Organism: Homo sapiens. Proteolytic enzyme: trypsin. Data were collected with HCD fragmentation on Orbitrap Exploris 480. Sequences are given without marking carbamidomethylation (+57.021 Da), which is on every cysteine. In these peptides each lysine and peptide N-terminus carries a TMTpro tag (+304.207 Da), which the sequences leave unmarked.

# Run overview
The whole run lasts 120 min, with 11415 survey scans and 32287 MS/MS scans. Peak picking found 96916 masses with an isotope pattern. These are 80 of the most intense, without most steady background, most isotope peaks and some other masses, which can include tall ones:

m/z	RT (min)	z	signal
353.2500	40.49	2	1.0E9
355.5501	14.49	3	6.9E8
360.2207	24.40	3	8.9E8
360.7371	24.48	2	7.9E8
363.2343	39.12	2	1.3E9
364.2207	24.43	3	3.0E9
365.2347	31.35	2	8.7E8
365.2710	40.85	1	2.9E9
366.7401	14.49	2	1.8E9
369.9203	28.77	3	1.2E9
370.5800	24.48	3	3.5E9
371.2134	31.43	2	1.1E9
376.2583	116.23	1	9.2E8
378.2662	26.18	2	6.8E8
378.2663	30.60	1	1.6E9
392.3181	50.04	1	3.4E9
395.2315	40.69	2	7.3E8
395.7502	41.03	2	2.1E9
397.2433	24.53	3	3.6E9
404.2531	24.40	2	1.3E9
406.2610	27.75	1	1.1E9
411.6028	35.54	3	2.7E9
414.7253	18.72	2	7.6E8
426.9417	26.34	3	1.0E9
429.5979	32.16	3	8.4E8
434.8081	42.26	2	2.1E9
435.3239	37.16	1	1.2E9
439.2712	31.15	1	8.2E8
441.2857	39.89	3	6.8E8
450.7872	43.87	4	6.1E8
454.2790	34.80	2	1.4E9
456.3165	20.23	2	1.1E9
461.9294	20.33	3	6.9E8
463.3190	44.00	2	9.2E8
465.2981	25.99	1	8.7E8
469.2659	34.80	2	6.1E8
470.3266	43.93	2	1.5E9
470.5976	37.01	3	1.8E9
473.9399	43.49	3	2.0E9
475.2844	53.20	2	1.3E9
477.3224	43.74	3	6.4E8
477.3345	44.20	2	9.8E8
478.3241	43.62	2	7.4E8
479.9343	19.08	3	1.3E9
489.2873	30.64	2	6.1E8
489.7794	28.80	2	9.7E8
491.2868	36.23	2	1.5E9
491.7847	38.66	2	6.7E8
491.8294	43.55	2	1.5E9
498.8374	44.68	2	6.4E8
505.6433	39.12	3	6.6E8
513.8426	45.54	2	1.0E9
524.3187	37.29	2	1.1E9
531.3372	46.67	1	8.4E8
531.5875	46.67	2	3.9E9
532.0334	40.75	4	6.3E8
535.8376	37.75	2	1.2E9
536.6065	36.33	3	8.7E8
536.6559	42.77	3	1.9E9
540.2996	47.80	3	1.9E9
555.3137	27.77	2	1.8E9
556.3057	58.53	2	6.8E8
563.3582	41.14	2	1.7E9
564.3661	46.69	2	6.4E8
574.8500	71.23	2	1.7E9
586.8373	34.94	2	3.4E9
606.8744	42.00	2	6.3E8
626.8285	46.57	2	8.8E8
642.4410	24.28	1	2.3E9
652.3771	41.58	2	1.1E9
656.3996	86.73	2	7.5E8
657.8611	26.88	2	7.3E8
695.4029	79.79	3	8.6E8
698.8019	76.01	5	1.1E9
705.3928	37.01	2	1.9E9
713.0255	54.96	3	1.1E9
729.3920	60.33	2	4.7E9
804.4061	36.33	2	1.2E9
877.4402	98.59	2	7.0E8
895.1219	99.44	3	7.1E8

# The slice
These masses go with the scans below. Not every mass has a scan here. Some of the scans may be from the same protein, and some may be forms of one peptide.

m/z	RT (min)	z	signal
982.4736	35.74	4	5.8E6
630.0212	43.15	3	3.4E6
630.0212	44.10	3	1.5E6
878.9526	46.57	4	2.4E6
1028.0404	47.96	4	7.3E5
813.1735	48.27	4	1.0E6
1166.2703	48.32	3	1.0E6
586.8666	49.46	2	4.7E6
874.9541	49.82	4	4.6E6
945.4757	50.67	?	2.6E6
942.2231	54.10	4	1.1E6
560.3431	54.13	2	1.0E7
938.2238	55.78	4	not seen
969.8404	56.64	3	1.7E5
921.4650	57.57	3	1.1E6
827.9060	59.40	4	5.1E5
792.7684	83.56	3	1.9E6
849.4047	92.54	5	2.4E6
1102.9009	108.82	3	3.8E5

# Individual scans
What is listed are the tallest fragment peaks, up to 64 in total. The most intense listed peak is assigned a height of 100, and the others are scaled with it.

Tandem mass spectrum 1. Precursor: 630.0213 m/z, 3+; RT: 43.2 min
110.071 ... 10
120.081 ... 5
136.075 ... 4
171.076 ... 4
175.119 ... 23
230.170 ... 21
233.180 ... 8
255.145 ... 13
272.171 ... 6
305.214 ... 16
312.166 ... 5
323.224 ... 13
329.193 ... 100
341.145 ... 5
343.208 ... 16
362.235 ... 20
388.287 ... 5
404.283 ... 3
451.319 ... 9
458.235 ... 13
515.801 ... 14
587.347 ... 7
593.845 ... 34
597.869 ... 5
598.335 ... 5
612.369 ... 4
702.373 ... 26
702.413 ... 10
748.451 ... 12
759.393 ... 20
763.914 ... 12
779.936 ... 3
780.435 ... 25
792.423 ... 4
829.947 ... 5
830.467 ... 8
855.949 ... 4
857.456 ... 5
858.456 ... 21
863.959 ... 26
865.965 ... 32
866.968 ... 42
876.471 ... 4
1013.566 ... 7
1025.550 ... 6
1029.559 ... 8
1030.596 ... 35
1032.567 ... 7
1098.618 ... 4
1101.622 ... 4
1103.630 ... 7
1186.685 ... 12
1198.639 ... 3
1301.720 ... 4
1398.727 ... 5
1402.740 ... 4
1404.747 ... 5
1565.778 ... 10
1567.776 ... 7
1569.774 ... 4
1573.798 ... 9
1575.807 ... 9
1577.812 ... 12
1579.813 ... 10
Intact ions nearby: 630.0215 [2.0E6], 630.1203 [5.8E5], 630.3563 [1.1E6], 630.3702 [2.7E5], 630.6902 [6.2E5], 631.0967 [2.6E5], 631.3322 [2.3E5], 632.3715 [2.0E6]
What it could be:
1. GPGADGVPGKDGPR	confident, 99%
Peak identities: y1 (175.12) | y2 (272.17) | y3 (329.19) | y7 (1030.60) | y7++ (515.80) | y9 (1186.69) | y9++ (593.85) | y10 (1301.72) | y13++ (763.91) | b1 (362.24) | b4 (587.35) | b5 (702.37) | b6 (759.39) | b7 (858.46) | b11++ (780.44) | y2-NH3 (255.15) | y3-NH3 (312.17) | y7-NH3 (1013.57) | a7 (830.47) | int PGAD (341.15) | int PGKD (702.41) | cleaved tag (305.21)

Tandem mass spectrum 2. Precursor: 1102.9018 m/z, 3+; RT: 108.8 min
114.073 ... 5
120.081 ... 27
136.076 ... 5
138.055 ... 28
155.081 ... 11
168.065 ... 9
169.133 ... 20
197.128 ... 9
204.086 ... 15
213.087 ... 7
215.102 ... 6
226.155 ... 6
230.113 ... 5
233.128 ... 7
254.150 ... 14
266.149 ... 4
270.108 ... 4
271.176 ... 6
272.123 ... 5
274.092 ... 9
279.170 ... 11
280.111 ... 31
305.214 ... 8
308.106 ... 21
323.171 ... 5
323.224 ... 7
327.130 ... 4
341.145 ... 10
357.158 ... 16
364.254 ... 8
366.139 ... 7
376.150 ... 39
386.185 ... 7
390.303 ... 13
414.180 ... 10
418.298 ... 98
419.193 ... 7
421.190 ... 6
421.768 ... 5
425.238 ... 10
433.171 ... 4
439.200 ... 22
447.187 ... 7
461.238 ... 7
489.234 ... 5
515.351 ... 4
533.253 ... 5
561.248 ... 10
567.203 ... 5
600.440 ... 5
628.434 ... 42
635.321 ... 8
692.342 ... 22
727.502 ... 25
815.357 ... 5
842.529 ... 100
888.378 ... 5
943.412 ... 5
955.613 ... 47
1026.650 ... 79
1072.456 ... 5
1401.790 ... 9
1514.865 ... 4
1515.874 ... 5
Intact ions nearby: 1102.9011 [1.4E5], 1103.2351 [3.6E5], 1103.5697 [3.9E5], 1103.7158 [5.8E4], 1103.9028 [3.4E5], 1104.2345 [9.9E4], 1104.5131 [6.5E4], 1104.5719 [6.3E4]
What it could be:
1. LPIVDIAPYDIGGPDQEFGVDVGPVCFL	fairly confident, 90%
Peak identities: y2 (279.17) | y3 (439.20) | y5 (635.32) | y6 (692.34) | b1 (418.30) | b2 (515.35) | b3 (628.43) | b4 (727.50) | b5 (842.53) | b6 (955.61) | b7 (1026.65) | b10 (1401.79) | b11 (1514.87) | y3-H2O (421.19) | a1 (390.30) | a3 (600.44) | int GP (155.08) | int PV-CO (169.13) | int PV (197.13) | int PD (213.09) | int VD (215.10) | int VGP (254.15) | int GPD (270.11) | int GVD (272.12) | int CF-CO (280.11) | int CF (308.11) | int GGPD (327.13) | int PDQ (341.15) | int PVC (357.16) | int PYD (376.15) | int GPVC (414.18) | int FGVD (419.19) | int PIVD (425.24) | int APYD (447.19) | int PYDI (489.23) | imm F (120.08) | imm Y (136.08) | cleaved tag (305.21) | b11 isotope (1515.87)

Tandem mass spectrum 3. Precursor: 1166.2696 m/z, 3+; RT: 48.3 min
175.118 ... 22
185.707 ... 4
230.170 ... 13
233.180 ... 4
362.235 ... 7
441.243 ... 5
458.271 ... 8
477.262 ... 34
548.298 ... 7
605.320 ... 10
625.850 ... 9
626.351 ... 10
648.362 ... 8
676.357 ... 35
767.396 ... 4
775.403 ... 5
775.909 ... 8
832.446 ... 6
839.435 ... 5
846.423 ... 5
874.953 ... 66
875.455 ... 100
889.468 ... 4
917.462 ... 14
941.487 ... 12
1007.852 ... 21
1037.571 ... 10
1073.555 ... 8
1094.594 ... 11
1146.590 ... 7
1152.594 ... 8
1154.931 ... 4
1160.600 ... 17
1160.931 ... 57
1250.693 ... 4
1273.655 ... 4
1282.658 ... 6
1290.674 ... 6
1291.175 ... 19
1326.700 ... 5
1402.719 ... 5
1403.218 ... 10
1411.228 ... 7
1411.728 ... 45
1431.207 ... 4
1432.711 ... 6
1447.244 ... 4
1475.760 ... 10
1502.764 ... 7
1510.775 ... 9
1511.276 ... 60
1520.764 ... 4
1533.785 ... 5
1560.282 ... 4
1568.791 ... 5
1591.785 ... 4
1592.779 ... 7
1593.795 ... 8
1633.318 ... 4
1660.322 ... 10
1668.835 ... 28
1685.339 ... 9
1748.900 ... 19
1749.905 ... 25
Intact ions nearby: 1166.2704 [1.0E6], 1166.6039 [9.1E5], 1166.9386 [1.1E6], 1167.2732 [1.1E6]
What it could be:
1. GDAGAP[Oxidation]GAP[Oxidation]GGKGDAGAP[Oxidation]GERGPP[Oxidation]GLAGAP[Oxidation]GLR	doubtful, 35%
Peak identities: y1 (175.12) | y4 (458.27) | y11 (1037.57) | y12 (1094.59) | y13 (1250.69) | y13++ (625.85) | y16++ (775.40) | y18++ (839.44) | y25++ (1290.67) | y28++ (1411.23) | y31++ (1510.78) | b1 (362.24) | b2 (477.26) | b3 (548.30) | b4 (605.32) | b5 (676.36) | b7 (846.42) | b8 (917.46) | b14 (1748.90) | b14++ (874.95) | y4-NH3 (441.24) | y28-NH3++ (1402.72) | b26-H2O++ (1411.73) | b27-H2O++ (1447.24) | b29-H2O++ (1511.28) | a5 (648.36) | a8 (889.47) | prec-NH3+++ (1160.60) | int P[Oxidation]GGKGD (832.45) | y13++ isotope (626.35) | y16++ isotope (775.91) | b14++ isotope (875.46) | prec-NH3+++ isotope (1160.93) | y28-NH3++ isotope (1403.22) | b14 isotope (1749.91)

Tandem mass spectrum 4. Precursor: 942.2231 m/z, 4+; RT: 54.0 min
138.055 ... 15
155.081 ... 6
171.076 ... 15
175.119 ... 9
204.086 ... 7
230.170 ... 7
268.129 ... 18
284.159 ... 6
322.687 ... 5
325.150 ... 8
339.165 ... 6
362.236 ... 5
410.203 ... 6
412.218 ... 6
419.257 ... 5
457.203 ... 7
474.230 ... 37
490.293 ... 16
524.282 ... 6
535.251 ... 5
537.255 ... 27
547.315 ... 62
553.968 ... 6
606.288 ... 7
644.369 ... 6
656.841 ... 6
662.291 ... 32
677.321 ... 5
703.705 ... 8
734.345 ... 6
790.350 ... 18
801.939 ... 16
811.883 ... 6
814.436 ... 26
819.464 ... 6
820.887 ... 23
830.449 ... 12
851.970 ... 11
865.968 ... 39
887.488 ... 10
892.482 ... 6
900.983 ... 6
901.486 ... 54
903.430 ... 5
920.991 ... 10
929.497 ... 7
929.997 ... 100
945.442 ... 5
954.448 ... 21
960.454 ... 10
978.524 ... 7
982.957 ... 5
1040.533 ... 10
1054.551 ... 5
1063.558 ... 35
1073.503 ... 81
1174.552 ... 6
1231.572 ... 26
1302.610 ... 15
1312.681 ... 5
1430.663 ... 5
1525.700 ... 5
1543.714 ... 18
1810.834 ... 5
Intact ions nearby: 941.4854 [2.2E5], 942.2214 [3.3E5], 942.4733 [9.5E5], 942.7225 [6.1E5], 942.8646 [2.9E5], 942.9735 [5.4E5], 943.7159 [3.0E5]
What it could be:
1. GGAGPP[Oxidation]GP[Oxidation]EGGKGAAGPP[Oxidation]GPP[Oxidation]GAAGTP[Oxidation]GLQGMP[Oxidation]GER	leaning, 70%
Peak identities: y1 (175.12) | y4 (474.23) | y6 (662.29) | y7 (790.35) | y8 (903.43) | y9 (960.45) | y10 (1073.50) | y10++ (537.26) | y11 (1174.55) | y12 (1231.57) | y13 (1302.61) | y15 (1430.66) | y16 (1543.71) | y17++ (820.89) | y19 (1810.83) | y20++ (954.45) | y21++ (982.96) | b1 (362.24) | b2 (419.26) | b3 (490.29) | b4 (547.32) | b5 (644.37) | b7 (814.44) | b12++ (801.94) | b13++ (830.45) | b14++ (865.97) | b15++ (901.49) | b16++ (930.00) | b17++ (978.52) | b19++ (1063.56) | y4-NH3 (457.20) | y16-H2O (1525.70) | y17-H2O++ (811.88) | y20-H2O++ (945.44) | b15-H2O++ (892.48) | b16-H2O++ (920.99) | b19-H2O++ (1054.55) | int GP (155.08) | int P[Oxidation]G (171.08) | int GPP[Oxidation] (268.13) | int P[Oxidation]GL (284.16) | int GPP[Oxidation]G (325.15) | int AGPP[Oxidation] (339.17) | int PP[Oxidation]GAA (410.20) | int P[Oxidation]GLQ (412.22) | int PP[Oxidation]GPP[Oxidation]G (535.25)

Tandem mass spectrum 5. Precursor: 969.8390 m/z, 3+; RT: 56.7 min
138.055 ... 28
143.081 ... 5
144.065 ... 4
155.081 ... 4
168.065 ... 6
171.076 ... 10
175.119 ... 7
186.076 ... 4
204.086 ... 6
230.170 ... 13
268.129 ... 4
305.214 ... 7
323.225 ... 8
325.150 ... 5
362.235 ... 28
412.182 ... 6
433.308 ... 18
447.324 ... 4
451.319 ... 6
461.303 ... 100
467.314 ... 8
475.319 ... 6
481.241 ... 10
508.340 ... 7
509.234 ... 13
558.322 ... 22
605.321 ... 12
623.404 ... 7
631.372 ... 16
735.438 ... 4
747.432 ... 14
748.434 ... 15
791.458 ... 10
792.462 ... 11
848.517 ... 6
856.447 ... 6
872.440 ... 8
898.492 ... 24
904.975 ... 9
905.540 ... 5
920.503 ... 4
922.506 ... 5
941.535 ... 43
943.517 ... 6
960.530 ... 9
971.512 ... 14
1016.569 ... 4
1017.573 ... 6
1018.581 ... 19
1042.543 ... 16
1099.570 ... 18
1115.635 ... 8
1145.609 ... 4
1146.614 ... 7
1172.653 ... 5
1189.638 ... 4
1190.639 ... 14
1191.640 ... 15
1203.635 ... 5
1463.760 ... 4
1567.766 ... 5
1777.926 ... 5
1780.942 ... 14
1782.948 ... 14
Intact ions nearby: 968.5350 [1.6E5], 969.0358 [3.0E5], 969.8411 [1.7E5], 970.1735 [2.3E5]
What it could be:
1. GEGGPP[Oxidation]GVAGPP[Oxidation]GGSGPAGPP[Oxidation]GP[Oxidation]QGVK	leaning, 70%
Peak identities: y1 (451.32) | y5 (848.52) | y6 (905.54) | y7 (1018.58) | y8 (1115.64) | y8++ (558.32) | y9 (1172.65) | y16++ (856.45) | y17++ (904.98) | b1 (362.24) | b4 (605.32) | b7 (872.44) | b8 (971.51) | b9 (1042.54) | b10 (1099.57) | b16 (1567.77) | y1-H2O (433.31) | a8 (943.52) | int GPP[Oxidation] (268.13) | int GGPP[Oxidation] (325.15) | int P[Oxidation]GP[Oxidation]Q (412.18) | int PP[Oxidation]GP[Oxidation]Q (509.23) | cleaved tag (305.21)

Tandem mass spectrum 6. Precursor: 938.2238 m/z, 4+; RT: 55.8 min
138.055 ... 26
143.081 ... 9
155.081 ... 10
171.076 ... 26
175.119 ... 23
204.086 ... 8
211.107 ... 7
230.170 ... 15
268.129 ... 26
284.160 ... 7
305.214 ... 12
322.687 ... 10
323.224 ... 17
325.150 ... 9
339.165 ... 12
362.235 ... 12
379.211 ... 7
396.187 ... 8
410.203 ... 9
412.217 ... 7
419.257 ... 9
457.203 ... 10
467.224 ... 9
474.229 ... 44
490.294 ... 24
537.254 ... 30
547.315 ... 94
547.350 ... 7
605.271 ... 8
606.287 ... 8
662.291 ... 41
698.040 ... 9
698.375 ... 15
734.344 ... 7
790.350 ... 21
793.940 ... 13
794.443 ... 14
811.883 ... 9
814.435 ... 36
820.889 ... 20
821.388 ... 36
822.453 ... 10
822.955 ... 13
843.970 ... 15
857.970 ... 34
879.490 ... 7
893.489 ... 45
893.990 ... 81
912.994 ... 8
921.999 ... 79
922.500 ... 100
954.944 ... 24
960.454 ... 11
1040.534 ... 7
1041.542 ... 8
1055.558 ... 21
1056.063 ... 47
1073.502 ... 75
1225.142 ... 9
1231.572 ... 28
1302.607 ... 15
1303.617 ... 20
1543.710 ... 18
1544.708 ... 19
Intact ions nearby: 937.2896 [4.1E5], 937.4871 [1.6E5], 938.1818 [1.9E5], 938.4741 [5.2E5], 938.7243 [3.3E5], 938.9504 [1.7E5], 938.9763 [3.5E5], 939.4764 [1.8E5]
What it could be:
1. GGAGPP[Oxidation]GPEGGKGAAGPP[Oxidation]GPP[Oxidation]GAAGTP[Oxidation]GLQGMP[Oxidation]GER	leaning, 70%
Peak identities: y1 (175.12) | y4 (474.23) | y5 (605.27) | y6 (662.29) | y7 (790.35) | y9 (960.45) | y10 (1073.50) | y10++ (537.25) | y12 (1231.57) | y13 (1302.61) | y16 (1543.71) | y17++ (820.89) | b1 (362.24) | b2 (419.26) | b3 (490.29) | b4 (547.32) | b7 (814.44) | b9 (1040.53) | b12++ (793.94) | b13++ (822.45) | b14++ (857.97) | b15++ (893.49) | b16++ (922.00) | b19++ (1055.56) | y4-NH3 (457.20) | y17-H2O++ (811.88) | b16-H2O++ (912.99) | int AA (143.08) | int GP (155.08) | int P[Oxidation]G (171.08) | int PP[Oxidation] (211.11) | int GPP[Oxidation] (268.13) | int P[Oxidation]GL (284.16) | int GPP[Oxidation]G (325.15) | int AGPP[Oxidation] (339.17) | int PP[Oxidation]GAA (410.20) | int P[Oxidation]GLQ (412.22) | int PP[Oxidation]GAAG (467.22) | int GGK (547.35) | cleaved tag (305.21) | b12++ isotope (794.44) | y17++ isotope (821.39) | b13++ isotope (822.96) | b15++ isotope (893.99) | b16++ isotope (922.50) | b9 isotope (1041.54) | b19++ isotope (1056.06) | y13 isotope (1303.62) | y16 isotope (1544.71)

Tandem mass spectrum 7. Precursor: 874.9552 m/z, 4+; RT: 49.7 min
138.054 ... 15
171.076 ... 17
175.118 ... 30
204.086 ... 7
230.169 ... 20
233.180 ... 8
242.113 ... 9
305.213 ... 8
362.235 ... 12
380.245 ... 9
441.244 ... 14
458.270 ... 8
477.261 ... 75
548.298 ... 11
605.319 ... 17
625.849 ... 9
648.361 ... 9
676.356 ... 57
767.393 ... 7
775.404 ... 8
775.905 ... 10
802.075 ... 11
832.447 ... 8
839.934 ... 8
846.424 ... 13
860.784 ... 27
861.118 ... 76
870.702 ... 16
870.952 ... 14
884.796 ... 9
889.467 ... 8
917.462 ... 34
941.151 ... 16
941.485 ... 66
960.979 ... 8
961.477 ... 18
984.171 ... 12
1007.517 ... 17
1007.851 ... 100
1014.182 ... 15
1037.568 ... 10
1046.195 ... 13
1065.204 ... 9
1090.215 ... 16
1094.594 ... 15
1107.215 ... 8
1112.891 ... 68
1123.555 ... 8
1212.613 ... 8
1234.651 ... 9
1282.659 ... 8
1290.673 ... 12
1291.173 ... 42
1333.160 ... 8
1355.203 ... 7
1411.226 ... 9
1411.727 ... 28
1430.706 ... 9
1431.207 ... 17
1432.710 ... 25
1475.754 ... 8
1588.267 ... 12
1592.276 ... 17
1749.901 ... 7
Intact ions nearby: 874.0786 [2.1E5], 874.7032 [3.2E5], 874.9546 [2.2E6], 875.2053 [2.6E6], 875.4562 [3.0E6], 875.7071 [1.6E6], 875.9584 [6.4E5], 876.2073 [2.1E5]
What it could be: no confident match

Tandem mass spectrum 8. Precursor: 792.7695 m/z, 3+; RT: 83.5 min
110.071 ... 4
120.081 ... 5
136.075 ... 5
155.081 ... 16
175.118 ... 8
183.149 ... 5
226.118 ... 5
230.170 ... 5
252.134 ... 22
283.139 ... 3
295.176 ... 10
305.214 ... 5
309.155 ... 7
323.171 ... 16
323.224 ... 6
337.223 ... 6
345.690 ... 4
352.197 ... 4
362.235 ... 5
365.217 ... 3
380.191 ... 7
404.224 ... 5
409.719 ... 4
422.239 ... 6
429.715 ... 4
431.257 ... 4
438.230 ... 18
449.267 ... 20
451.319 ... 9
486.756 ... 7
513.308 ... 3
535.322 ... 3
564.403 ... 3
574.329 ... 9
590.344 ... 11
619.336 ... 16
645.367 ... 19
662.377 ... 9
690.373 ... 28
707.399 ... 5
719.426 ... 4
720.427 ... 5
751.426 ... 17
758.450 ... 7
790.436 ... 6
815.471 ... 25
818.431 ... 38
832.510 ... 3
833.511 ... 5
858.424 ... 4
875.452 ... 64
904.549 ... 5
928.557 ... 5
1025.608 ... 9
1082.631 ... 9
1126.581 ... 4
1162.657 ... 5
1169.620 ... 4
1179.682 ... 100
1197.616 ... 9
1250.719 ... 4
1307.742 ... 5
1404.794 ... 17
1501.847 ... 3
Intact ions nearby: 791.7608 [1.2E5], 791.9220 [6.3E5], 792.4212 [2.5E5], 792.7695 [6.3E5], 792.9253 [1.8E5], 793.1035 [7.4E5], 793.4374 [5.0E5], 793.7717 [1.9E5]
What it could be:
1. GSP[Oxidation]GAQGPPGAPGPLGIAGITGAR	leaning, 75%
Peak identities: y1 (175.12) | y4 (404.22) | y6 (574.33) | y7 (645.37) | y8 (758.45) | y9 (815.47) | y10 (928.56) | y11 (1025.61) | y11++ (513.31) | y12 (1082.63) | y13 (1179.68) | y13++ (590.34) | y14 (1250.72) | y15 (1307.74) | y16 (1404.79) | y17 (1501.85) | y17++ (751.43) | b1 (362.24) | b2 (449.27) | b4 (619.34) | b5 (690.37) | b6 (818.43) | b7 (875.45) | b10 (1126.58) | b11 (1197.62) | y13-NH3 (1162.66) | b2-H2O (431.26) | b7-NH3 (858.42) | a5 (662.38) | a6 (790.44) | a11 (1169.62) | int GP (155.08) | int PGA (226.12) | int GPP (252.13) | int QGP (283.14) | int GPPG (309.16) | int PPGA (323.17) | int PGPL (365.22) | int QGPP (380.19) | int PGPLG (422.24) | int PGPLGI (535.32) | cleaved tag (305.21)

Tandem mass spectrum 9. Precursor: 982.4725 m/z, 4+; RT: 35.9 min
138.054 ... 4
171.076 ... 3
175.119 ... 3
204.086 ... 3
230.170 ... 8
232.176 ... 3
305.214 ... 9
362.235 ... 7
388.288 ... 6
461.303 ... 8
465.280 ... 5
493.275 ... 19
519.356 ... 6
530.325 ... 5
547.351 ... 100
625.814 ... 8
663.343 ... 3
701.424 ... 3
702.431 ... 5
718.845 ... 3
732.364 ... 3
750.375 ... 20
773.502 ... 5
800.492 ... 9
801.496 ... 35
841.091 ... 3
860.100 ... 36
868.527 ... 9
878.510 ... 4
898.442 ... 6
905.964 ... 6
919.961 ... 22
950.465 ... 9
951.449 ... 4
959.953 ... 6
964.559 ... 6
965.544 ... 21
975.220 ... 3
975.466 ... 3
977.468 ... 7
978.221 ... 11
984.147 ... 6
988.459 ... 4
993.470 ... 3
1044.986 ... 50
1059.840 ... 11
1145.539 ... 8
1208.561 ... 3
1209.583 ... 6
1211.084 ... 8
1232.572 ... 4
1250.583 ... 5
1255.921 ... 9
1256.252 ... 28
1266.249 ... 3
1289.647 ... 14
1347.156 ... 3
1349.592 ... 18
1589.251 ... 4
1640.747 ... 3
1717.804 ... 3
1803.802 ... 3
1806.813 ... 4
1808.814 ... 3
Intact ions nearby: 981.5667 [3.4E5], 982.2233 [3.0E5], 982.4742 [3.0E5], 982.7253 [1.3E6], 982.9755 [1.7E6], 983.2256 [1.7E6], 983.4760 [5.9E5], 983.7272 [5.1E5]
What it could be:
1. GMP[Oxidation]GSP[Oxidation]GGP[Oxidation]GSDGKP[Oxidation]GPP[Oxidation]GSQGESGRP[Oxidation]GPP[Oxidation]GPSGPR	tentative, 40%
Peak identities: y1 (175.12) | y10 (950.47) | y13++ (625.81) | y15++ (718.85) | y20++ (959.95) | y21++ (988.46) | y22++ (1044.99) | y23+++ (841.09) | y24++ (1289.65) | y24+++ (860.10) | y25++ (1347.16) | y25+++ (898.44) | y28+++ (984.15) | y31++ (1589.25) | y31+++ (1059.84) | y34++ (1717.80) | y34+++ (1145.54) | b1 (362.24) | b2 (493.28) | b4 (663.34) | b5 (750.38) | b8 (977.47) | b12 (1349.59) | b14++ (919.96) | b5-H2O (732.36) | a2 (465.28) | prec-NH3++++ (978.22) | int P[Oxidation]G (171.08) | cleaved tag (305.21)

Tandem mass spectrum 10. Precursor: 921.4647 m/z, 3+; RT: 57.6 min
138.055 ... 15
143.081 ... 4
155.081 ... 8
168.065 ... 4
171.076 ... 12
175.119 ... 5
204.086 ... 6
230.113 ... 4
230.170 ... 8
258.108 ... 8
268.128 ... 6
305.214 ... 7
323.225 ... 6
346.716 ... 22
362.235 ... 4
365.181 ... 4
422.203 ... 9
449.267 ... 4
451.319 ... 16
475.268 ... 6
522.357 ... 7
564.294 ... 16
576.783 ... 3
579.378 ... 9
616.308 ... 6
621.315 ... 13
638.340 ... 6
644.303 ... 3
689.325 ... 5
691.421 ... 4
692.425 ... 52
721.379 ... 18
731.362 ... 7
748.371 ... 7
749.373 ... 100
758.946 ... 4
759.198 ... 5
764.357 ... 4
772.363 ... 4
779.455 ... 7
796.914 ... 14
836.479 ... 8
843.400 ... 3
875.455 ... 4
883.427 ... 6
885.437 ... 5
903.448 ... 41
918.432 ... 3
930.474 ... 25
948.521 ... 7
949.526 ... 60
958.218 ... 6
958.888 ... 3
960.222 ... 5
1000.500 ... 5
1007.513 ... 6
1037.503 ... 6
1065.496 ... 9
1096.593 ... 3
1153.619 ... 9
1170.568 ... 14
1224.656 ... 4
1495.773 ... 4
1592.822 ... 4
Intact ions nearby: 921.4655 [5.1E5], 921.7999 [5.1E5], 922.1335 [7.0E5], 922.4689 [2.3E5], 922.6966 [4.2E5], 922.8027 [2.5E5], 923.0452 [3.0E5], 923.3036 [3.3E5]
What it could be:
1. GSDGQPGPP[Oxidation]GPP[Oxidation]GTAGFP[Oxidation]GSP[Oxidation]GAK	leaning, 70%
Peak identities: y1 (451.32) | y2 (522.36) | y3 (579.38) | y4 (692.43) | y4++ (346.72) | y5 (779.46) | y6 (836.48) | y7 (949.53) | y7++ (475.27) | y8 (1096.59) | y9 (1153.62) | y10 (1224.66) | y13 (1495.77) | y14 (1592.82) | y14++ (796.91) | y17++ (930.47) | y19++ (1007.51) | b1 (362.24) | b2 (449.27) | b3 (564.29) | b4 (621.32) | b5 (749.37) | b7 (903.45) | b8 (1000.50) | b10 (1170.57) | b5-H2O (731.36) | b7-H2O (885.44) | a5 (721.38) | a7 (875.46) | int P[Oxidation]G-CO (143.08) | int PG (155.08) | int P[Oxidation]G (171.08) | int GTA (230.11) | int P[Oxidation]GS (258.11) | int GPP[Oxidation] (268.13) | int PGPP[Oxidation] (365.18) | int PGPP[Oxidation]G (422.20) | cleaved tag (305.21)

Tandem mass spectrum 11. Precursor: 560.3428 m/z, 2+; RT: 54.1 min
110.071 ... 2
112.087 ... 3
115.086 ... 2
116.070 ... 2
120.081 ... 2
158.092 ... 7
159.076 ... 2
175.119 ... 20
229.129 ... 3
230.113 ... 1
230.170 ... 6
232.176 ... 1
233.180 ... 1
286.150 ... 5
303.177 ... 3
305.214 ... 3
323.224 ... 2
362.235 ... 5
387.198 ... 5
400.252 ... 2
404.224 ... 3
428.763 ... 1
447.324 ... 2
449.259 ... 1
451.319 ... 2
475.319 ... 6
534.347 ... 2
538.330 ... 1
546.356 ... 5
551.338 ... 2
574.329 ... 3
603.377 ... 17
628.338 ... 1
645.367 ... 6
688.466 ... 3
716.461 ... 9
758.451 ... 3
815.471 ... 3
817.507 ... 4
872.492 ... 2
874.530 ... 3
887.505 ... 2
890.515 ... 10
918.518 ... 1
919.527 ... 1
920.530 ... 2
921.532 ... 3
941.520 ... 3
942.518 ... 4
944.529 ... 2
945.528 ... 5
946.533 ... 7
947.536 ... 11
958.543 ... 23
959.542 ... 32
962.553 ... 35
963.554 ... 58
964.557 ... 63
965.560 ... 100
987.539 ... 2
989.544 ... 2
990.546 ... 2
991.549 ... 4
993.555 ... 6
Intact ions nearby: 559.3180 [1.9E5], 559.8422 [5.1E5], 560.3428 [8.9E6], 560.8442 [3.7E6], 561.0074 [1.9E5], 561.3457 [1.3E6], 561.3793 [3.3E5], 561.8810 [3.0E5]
What it could be:
1. GIAGITGAR	confident, 99%
Peak identities: y1 (175.12) | y3 (303.18) | y4 (404.22) | y6 (574.33) | y7 (645.37) | y8 (758.45) | b1 (362.24) | b2 (475.32) | b3 (546.36) | b4 (603.38) | b5 (716.46) | b6 (817.51) | b7 (874.53) | y1-NH3 (158.09) | y2-NH3 (229.13) | y3-NH3 (286.15) | y4-NH3 (387.20) | y7-NH3 (628.34) | a2 (447.32) | a5 (688.47) | prec-H2O++ (551.34) | int TGA (230.11) | imm R-NH3 (112.09) | cleaved tag (305.21)

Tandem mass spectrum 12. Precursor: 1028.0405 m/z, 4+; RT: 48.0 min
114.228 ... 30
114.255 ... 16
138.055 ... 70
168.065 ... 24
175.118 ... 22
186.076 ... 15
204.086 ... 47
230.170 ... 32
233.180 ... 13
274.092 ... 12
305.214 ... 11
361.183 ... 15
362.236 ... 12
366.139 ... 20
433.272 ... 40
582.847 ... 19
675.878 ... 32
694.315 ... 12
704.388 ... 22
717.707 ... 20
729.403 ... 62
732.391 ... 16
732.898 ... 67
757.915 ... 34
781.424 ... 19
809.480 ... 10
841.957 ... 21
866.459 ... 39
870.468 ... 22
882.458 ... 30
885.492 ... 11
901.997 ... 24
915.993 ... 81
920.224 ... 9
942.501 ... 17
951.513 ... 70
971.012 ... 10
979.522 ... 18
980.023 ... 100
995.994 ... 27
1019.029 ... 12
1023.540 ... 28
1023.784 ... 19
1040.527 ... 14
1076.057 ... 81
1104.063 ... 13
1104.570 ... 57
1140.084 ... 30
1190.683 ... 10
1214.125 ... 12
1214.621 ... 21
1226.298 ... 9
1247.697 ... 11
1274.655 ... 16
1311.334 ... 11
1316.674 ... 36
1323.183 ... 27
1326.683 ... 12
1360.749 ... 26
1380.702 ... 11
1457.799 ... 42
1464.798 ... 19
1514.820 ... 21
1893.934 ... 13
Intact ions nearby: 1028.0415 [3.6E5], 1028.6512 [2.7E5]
What it could be:
1. GAP[Oxidation]GEKGEGGPP[Oxidation]GVAGPP[Oxidation]GGSGPAGPP[Oxidation]GP[Oxidation]QGVKGER	leaning, 65%
Peak identities: y1 (175.12) | y3 (361.18) | y8 (1190.68) | y9 (1247.70) | y10 (1360.75) | y11 (1457.80) | y11++ (729.40) | y12 (1514.82) | y12++ (757.92) | y14++ (841.96) | y15++ (870.47) | y17++ (942.50) | y18++ (971.01) | y20++ (1076.06) | y20+++ (717.71) | y21++ (1104.57) | y22++ (1140.08) | y25++ (1274.66) | y26++ (1323.18) | y26+++ (882.46) | y34+++ (1226.30) | b1 (362.24) | b2 (433.27) | b5 (732.39) | b6++ (582.85) | b8++ (675.88) | b9++ (704.39) | b10 (1464.80) | b10++ (732.90) | b11++ (781.42) | b13++ (866.46) | b14++ (915.99) | b15++ (951.51) | b16++ (980.02) | b22++ (1214.13) | b25++ (1326.68) | prec-H2O++++ (1023.54) | prec-NH3++++ (1023.78) | cleaved tag (305.21) | b22++ isotope (1214.62)

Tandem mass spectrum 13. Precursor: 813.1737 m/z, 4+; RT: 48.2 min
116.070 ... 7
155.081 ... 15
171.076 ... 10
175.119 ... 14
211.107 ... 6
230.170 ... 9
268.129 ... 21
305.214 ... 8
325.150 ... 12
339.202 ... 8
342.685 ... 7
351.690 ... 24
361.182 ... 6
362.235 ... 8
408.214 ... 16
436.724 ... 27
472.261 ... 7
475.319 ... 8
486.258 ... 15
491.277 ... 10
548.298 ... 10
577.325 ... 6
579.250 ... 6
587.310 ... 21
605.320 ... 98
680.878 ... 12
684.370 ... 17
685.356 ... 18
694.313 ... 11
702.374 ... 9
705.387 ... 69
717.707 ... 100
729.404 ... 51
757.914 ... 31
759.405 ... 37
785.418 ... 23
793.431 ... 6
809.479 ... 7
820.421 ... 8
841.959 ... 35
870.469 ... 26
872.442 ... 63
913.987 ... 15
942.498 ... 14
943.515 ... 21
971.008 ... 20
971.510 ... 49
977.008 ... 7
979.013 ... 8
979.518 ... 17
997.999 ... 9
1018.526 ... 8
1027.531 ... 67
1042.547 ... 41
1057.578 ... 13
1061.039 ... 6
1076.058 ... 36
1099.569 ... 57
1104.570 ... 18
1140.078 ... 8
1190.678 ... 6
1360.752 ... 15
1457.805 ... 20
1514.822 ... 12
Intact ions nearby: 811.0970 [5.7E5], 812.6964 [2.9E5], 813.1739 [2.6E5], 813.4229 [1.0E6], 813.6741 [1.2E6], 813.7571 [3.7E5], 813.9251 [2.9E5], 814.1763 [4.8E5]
What it could be:
1. GEGGPP[Oxidation]GVAGPP[Oxidation]GGSGPAGPP[Oxidation]GP[Oxidation]QGVKGER	leaning, 75%
Peak identities: y1 (175.12) | y3 (361.18) | y8 (1190.68) | y10 (1360.75) | y10++ (680.88) | y11 (1457.81) | y11++ (729.40) | y12 (1514.82) | y12++ (757.91) | y13++ (793.43) | y14++ (841.96) | y15++ (870.47) | y16++ (913.99) | y17++ (942.50) | y18++ (971.01) | y19++ (1027.53) | y19+++ (685.36) | y20++ (1076.06) | y20+++ (717.71) | y21++ (1104.57) | y22++ (1140.08) | b1 (362.24) | b2 (491.28) | b3 (548.30) | b4 (605.32) | b5 (702.37) | b7 (872.44) | b8 (971.51) | b9 (1042.55) | b10 (1099.57) | y19-H2O++ (1018.53) | b4-H2O (587.31) | a4 (577.33) | a8 (943.52) | int GP (155.08) | int P[Oxidation]G (171.08) | int PP[Oxidation] (211.11) | int GPP[Oxidation] (268.13) | int GGPP[Oxidation] (325.15) | cleaved tag (305.21)

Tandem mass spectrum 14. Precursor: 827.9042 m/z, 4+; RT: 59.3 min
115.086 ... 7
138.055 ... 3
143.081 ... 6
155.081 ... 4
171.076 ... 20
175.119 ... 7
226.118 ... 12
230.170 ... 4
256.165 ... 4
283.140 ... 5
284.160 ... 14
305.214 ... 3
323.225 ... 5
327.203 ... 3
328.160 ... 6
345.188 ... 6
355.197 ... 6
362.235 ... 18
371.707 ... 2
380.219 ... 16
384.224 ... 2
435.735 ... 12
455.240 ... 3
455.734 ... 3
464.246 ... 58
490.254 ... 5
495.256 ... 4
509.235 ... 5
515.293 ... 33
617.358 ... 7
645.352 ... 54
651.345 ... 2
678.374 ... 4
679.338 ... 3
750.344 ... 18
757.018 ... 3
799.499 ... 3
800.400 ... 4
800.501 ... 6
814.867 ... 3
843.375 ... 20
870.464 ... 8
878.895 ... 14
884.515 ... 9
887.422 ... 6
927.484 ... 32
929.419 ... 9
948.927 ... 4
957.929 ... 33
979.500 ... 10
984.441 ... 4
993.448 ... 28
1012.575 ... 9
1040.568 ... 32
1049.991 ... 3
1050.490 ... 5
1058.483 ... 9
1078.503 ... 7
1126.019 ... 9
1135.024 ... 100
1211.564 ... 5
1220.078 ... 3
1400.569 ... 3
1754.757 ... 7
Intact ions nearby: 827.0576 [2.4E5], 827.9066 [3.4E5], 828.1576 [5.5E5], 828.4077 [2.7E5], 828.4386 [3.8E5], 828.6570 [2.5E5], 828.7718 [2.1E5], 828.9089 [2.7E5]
What it could be:
1. GP[Oxidation]P[Oxidation]GPQGLP[Oxidation]GLAGTAGEP[Oxidation]GRDGNP[Oxidation]GSDGLP[Oxidation]GR	leaning, 70%
Peak identities: y1 (175.12) | y3 (345.19) | y5 (515.29) | y9 (887.42) | y11 (1058.48) | y15++ (750.34) | y16++ (814.87) | y17++ (843.38) | y18++ (878.90) | y19++ (929.42) | y20++ (957.93) | y21++ (993.45) | y22++ (1049.99) | y23++ (1078.50) | y24++ (1135.02) | y24+++ (757.02) | y26++ (1220.08) | b1 (362.24) | b4 (645.35) | b6 (870.46) | b7 (927.48) | b8 (1040.57) | y3-NH3 (328.16) | y10-NH3 (984.44) | y20-H2O++ (948.93) | y24-H2O++ (1126.02) | y26-NH3++ (1211.56) | a4 (617.36) | a8 (1012.58) | int P[Oxidation]G-CO (143.08) | int GP (155.08) | int P[Oxidation]G (171.08) | int PQ (226.12) | int GPQ (283.14) | int GLP[Oxidation] (284.16) | int P[Oxidation]GLA (355.20) | int P[Oxidation]P[Oxidation]GPQ (509.24) | cleaved tag (305.21) | y22++ isotope (1050.49)

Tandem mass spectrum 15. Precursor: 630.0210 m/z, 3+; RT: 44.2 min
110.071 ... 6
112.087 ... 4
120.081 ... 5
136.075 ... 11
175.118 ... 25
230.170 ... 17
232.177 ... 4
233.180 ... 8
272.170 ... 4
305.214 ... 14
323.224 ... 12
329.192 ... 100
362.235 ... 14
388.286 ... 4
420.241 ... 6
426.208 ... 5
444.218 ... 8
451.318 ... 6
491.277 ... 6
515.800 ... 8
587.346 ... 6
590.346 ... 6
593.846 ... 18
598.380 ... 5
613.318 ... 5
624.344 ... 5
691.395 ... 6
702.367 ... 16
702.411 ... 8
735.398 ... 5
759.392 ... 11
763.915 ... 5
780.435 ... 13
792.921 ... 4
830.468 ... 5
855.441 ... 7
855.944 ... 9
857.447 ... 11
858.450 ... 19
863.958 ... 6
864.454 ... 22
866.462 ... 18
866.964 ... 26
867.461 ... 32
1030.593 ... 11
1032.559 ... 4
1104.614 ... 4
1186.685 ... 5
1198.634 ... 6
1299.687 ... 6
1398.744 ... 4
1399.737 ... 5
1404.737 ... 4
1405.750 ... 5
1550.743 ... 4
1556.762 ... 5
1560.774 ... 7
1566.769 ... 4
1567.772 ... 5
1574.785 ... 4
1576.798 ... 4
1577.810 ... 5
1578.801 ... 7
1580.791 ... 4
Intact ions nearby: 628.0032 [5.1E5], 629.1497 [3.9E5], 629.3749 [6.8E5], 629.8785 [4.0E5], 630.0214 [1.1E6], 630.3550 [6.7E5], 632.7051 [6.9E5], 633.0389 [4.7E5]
Same precursor as scan 1. The peaks in common include scan 1's y1, y2, y3, y7, y7++, y9, y9++ and y13++.
What it could be:
1. GPGADGVPGKDGPR	confident, 99%
Peak identities: y1 (175.12) | y2 (272.17) | y3 (329.19) | y4 (444.22) | y7 (1030.59) | y7++ (515.80) | y9 (1186.69) | y9++ (593.85) | y13++ (763.92) | b1 (362.24) | b4 (587.35) | b5 (702.37) | b6 (759.39) | b11++ (780.44) | y4-H2O (426.21) | prec-NH3+++ (624.34) | int PGKD (702.41) | imm R-NH3 (112.09) | cleaved tag (305.21)

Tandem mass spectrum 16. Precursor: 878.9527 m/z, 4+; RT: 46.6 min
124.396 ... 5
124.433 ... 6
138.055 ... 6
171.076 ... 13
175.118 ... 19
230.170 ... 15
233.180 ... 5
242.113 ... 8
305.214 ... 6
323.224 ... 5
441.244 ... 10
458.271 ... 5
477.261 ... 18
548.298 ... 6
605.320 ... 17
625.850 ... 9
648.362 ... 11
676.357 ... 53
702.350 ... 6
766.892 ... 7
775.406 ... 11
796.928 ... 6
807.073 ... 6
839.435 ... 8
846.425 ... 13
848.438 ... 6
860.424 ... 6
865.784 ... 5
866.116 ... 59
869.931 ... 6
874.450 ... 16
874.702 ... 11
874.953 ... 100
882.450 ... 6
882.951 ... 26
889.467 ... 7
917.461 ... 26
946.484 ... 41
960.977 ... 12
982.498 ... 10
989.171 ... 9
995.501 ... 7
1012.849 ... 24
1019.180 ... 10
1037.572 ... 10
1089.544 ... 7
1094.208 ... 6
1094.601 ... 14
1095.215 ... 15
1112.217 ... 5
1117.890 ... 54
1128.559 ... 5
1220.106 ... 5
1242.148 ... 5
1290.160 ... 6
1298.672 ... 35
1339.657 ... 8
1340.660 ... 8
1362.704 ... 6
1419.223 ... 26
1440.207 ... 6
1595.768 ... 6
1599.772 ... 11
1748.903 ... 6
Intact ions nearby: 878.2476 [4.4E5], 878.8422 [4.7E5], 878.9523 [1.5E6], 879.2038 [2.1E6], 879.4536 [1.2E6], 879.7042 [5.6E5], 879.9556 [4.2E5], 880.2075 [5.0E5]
What it could be: no peptide assigned

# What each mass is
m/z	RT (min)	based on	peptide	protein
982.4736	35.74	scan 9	GMP[Oxidation]GSP[Oxidation]GGP[Oxidation]GSDGKP[Oxidation]GPP[Oxidation]GSQGESGRP[Oxidation]GPP[Oxidation]GPSGPR (only a guess)	COL3A1, if the peptide is right
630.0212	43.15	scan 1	GPGADGVPGKDGPR	COL3A1
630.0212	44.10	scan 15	GPGADGVPGKDGPR	COL3A1
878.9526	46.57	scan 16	unknown	-
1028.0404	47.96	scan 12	GAP[Oxidation]GEKGEGGPP[Oxidation]GVAGPP[Oxidation]GGSGPAGPP[Oxidation]GP[Oxidation]QGVKGER (uncertain)	COL3A1, if the peptide is right
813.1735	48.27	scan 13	GEGGPP[Oxidation]GVAGPP[Oxidation]GGSGPAGPP[Oxidation]GP[Oxidation]QGVKGER (uncertain)	COL3A1, if the peptide is right
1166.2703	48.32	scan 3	GDAGAP[Oxidation]GAP[Oxidation]GGKGDAGAP[Oxidation]GERGPP[Oxidation]GLAGAP[Oxidation]GLR (only a guess)	COL3A1, if the peptide is right
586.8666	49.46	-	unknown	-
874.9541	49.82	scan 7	unknown	-
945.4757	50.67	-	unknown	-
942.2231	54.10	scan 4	GGAGPP[Oxidation]GP[Oxidation]EGGKGAAGPP[Oxidation]GPP[Oxidation]GAAGTP[Oxidation]GLQGMP[Oxidation]GER (uncertain)	COL3A1, if the peptide is right
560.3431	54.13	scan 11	GIAGITGAR	COL3A1
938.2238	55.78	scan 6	GGAGPP[Oxidation]GPEGGKGAAGPP[Oxidation]GPP[Oxidation]GAAGTP[Oxidation]GLQGMP[Oxidation]GER (uncertain)	COL3A1, if the peptide is right
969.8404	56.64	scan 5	GEGGPP[Oxidation]GVAGPP[Oxidation]GGSGPAGPP[Oxidation]GP[Oxidation]QGVK (uncertain)	COL3A1, if the peptide is right
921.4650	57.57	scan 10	GSDGQPGPP[Oxidation]GPP[Oxidation]GTAGFP[Oxidation]GSP[Oxidation]GAK (uncertain)	COL3A1, if the peptide is right
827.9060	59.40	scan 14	GP[Oxidation]P[Oxidation]GPQGLP[Oxidation]GLAGTAGEP[Oxidation]GRDGNP[Oxidation]GSDGLP[Oxidation]GR (uncertain)	COL3A1, if the peptide is right
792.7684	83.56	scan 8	GSP[Oxidation]GAQGPPGAPGPLGIAGITGAR (uncertain)	COL3A1, if the peptide is right
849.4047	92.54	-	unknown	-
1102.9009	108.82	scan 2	LPIVDIAPYDIGGPDQEFGVDVGPVCFL	COL3A1

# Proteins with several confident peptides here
- Scans 1, 2, 11 and 15: 3 peptides of Collagen alpha-1(III) chain (COL3A1, P02461). These scans cover residues 748-761, 948-956 and 1439-1466 of its 1466 residues. Scans 3, 4, 5, 6, 8, 9, 10, 12, 13 and 14 may belong here too.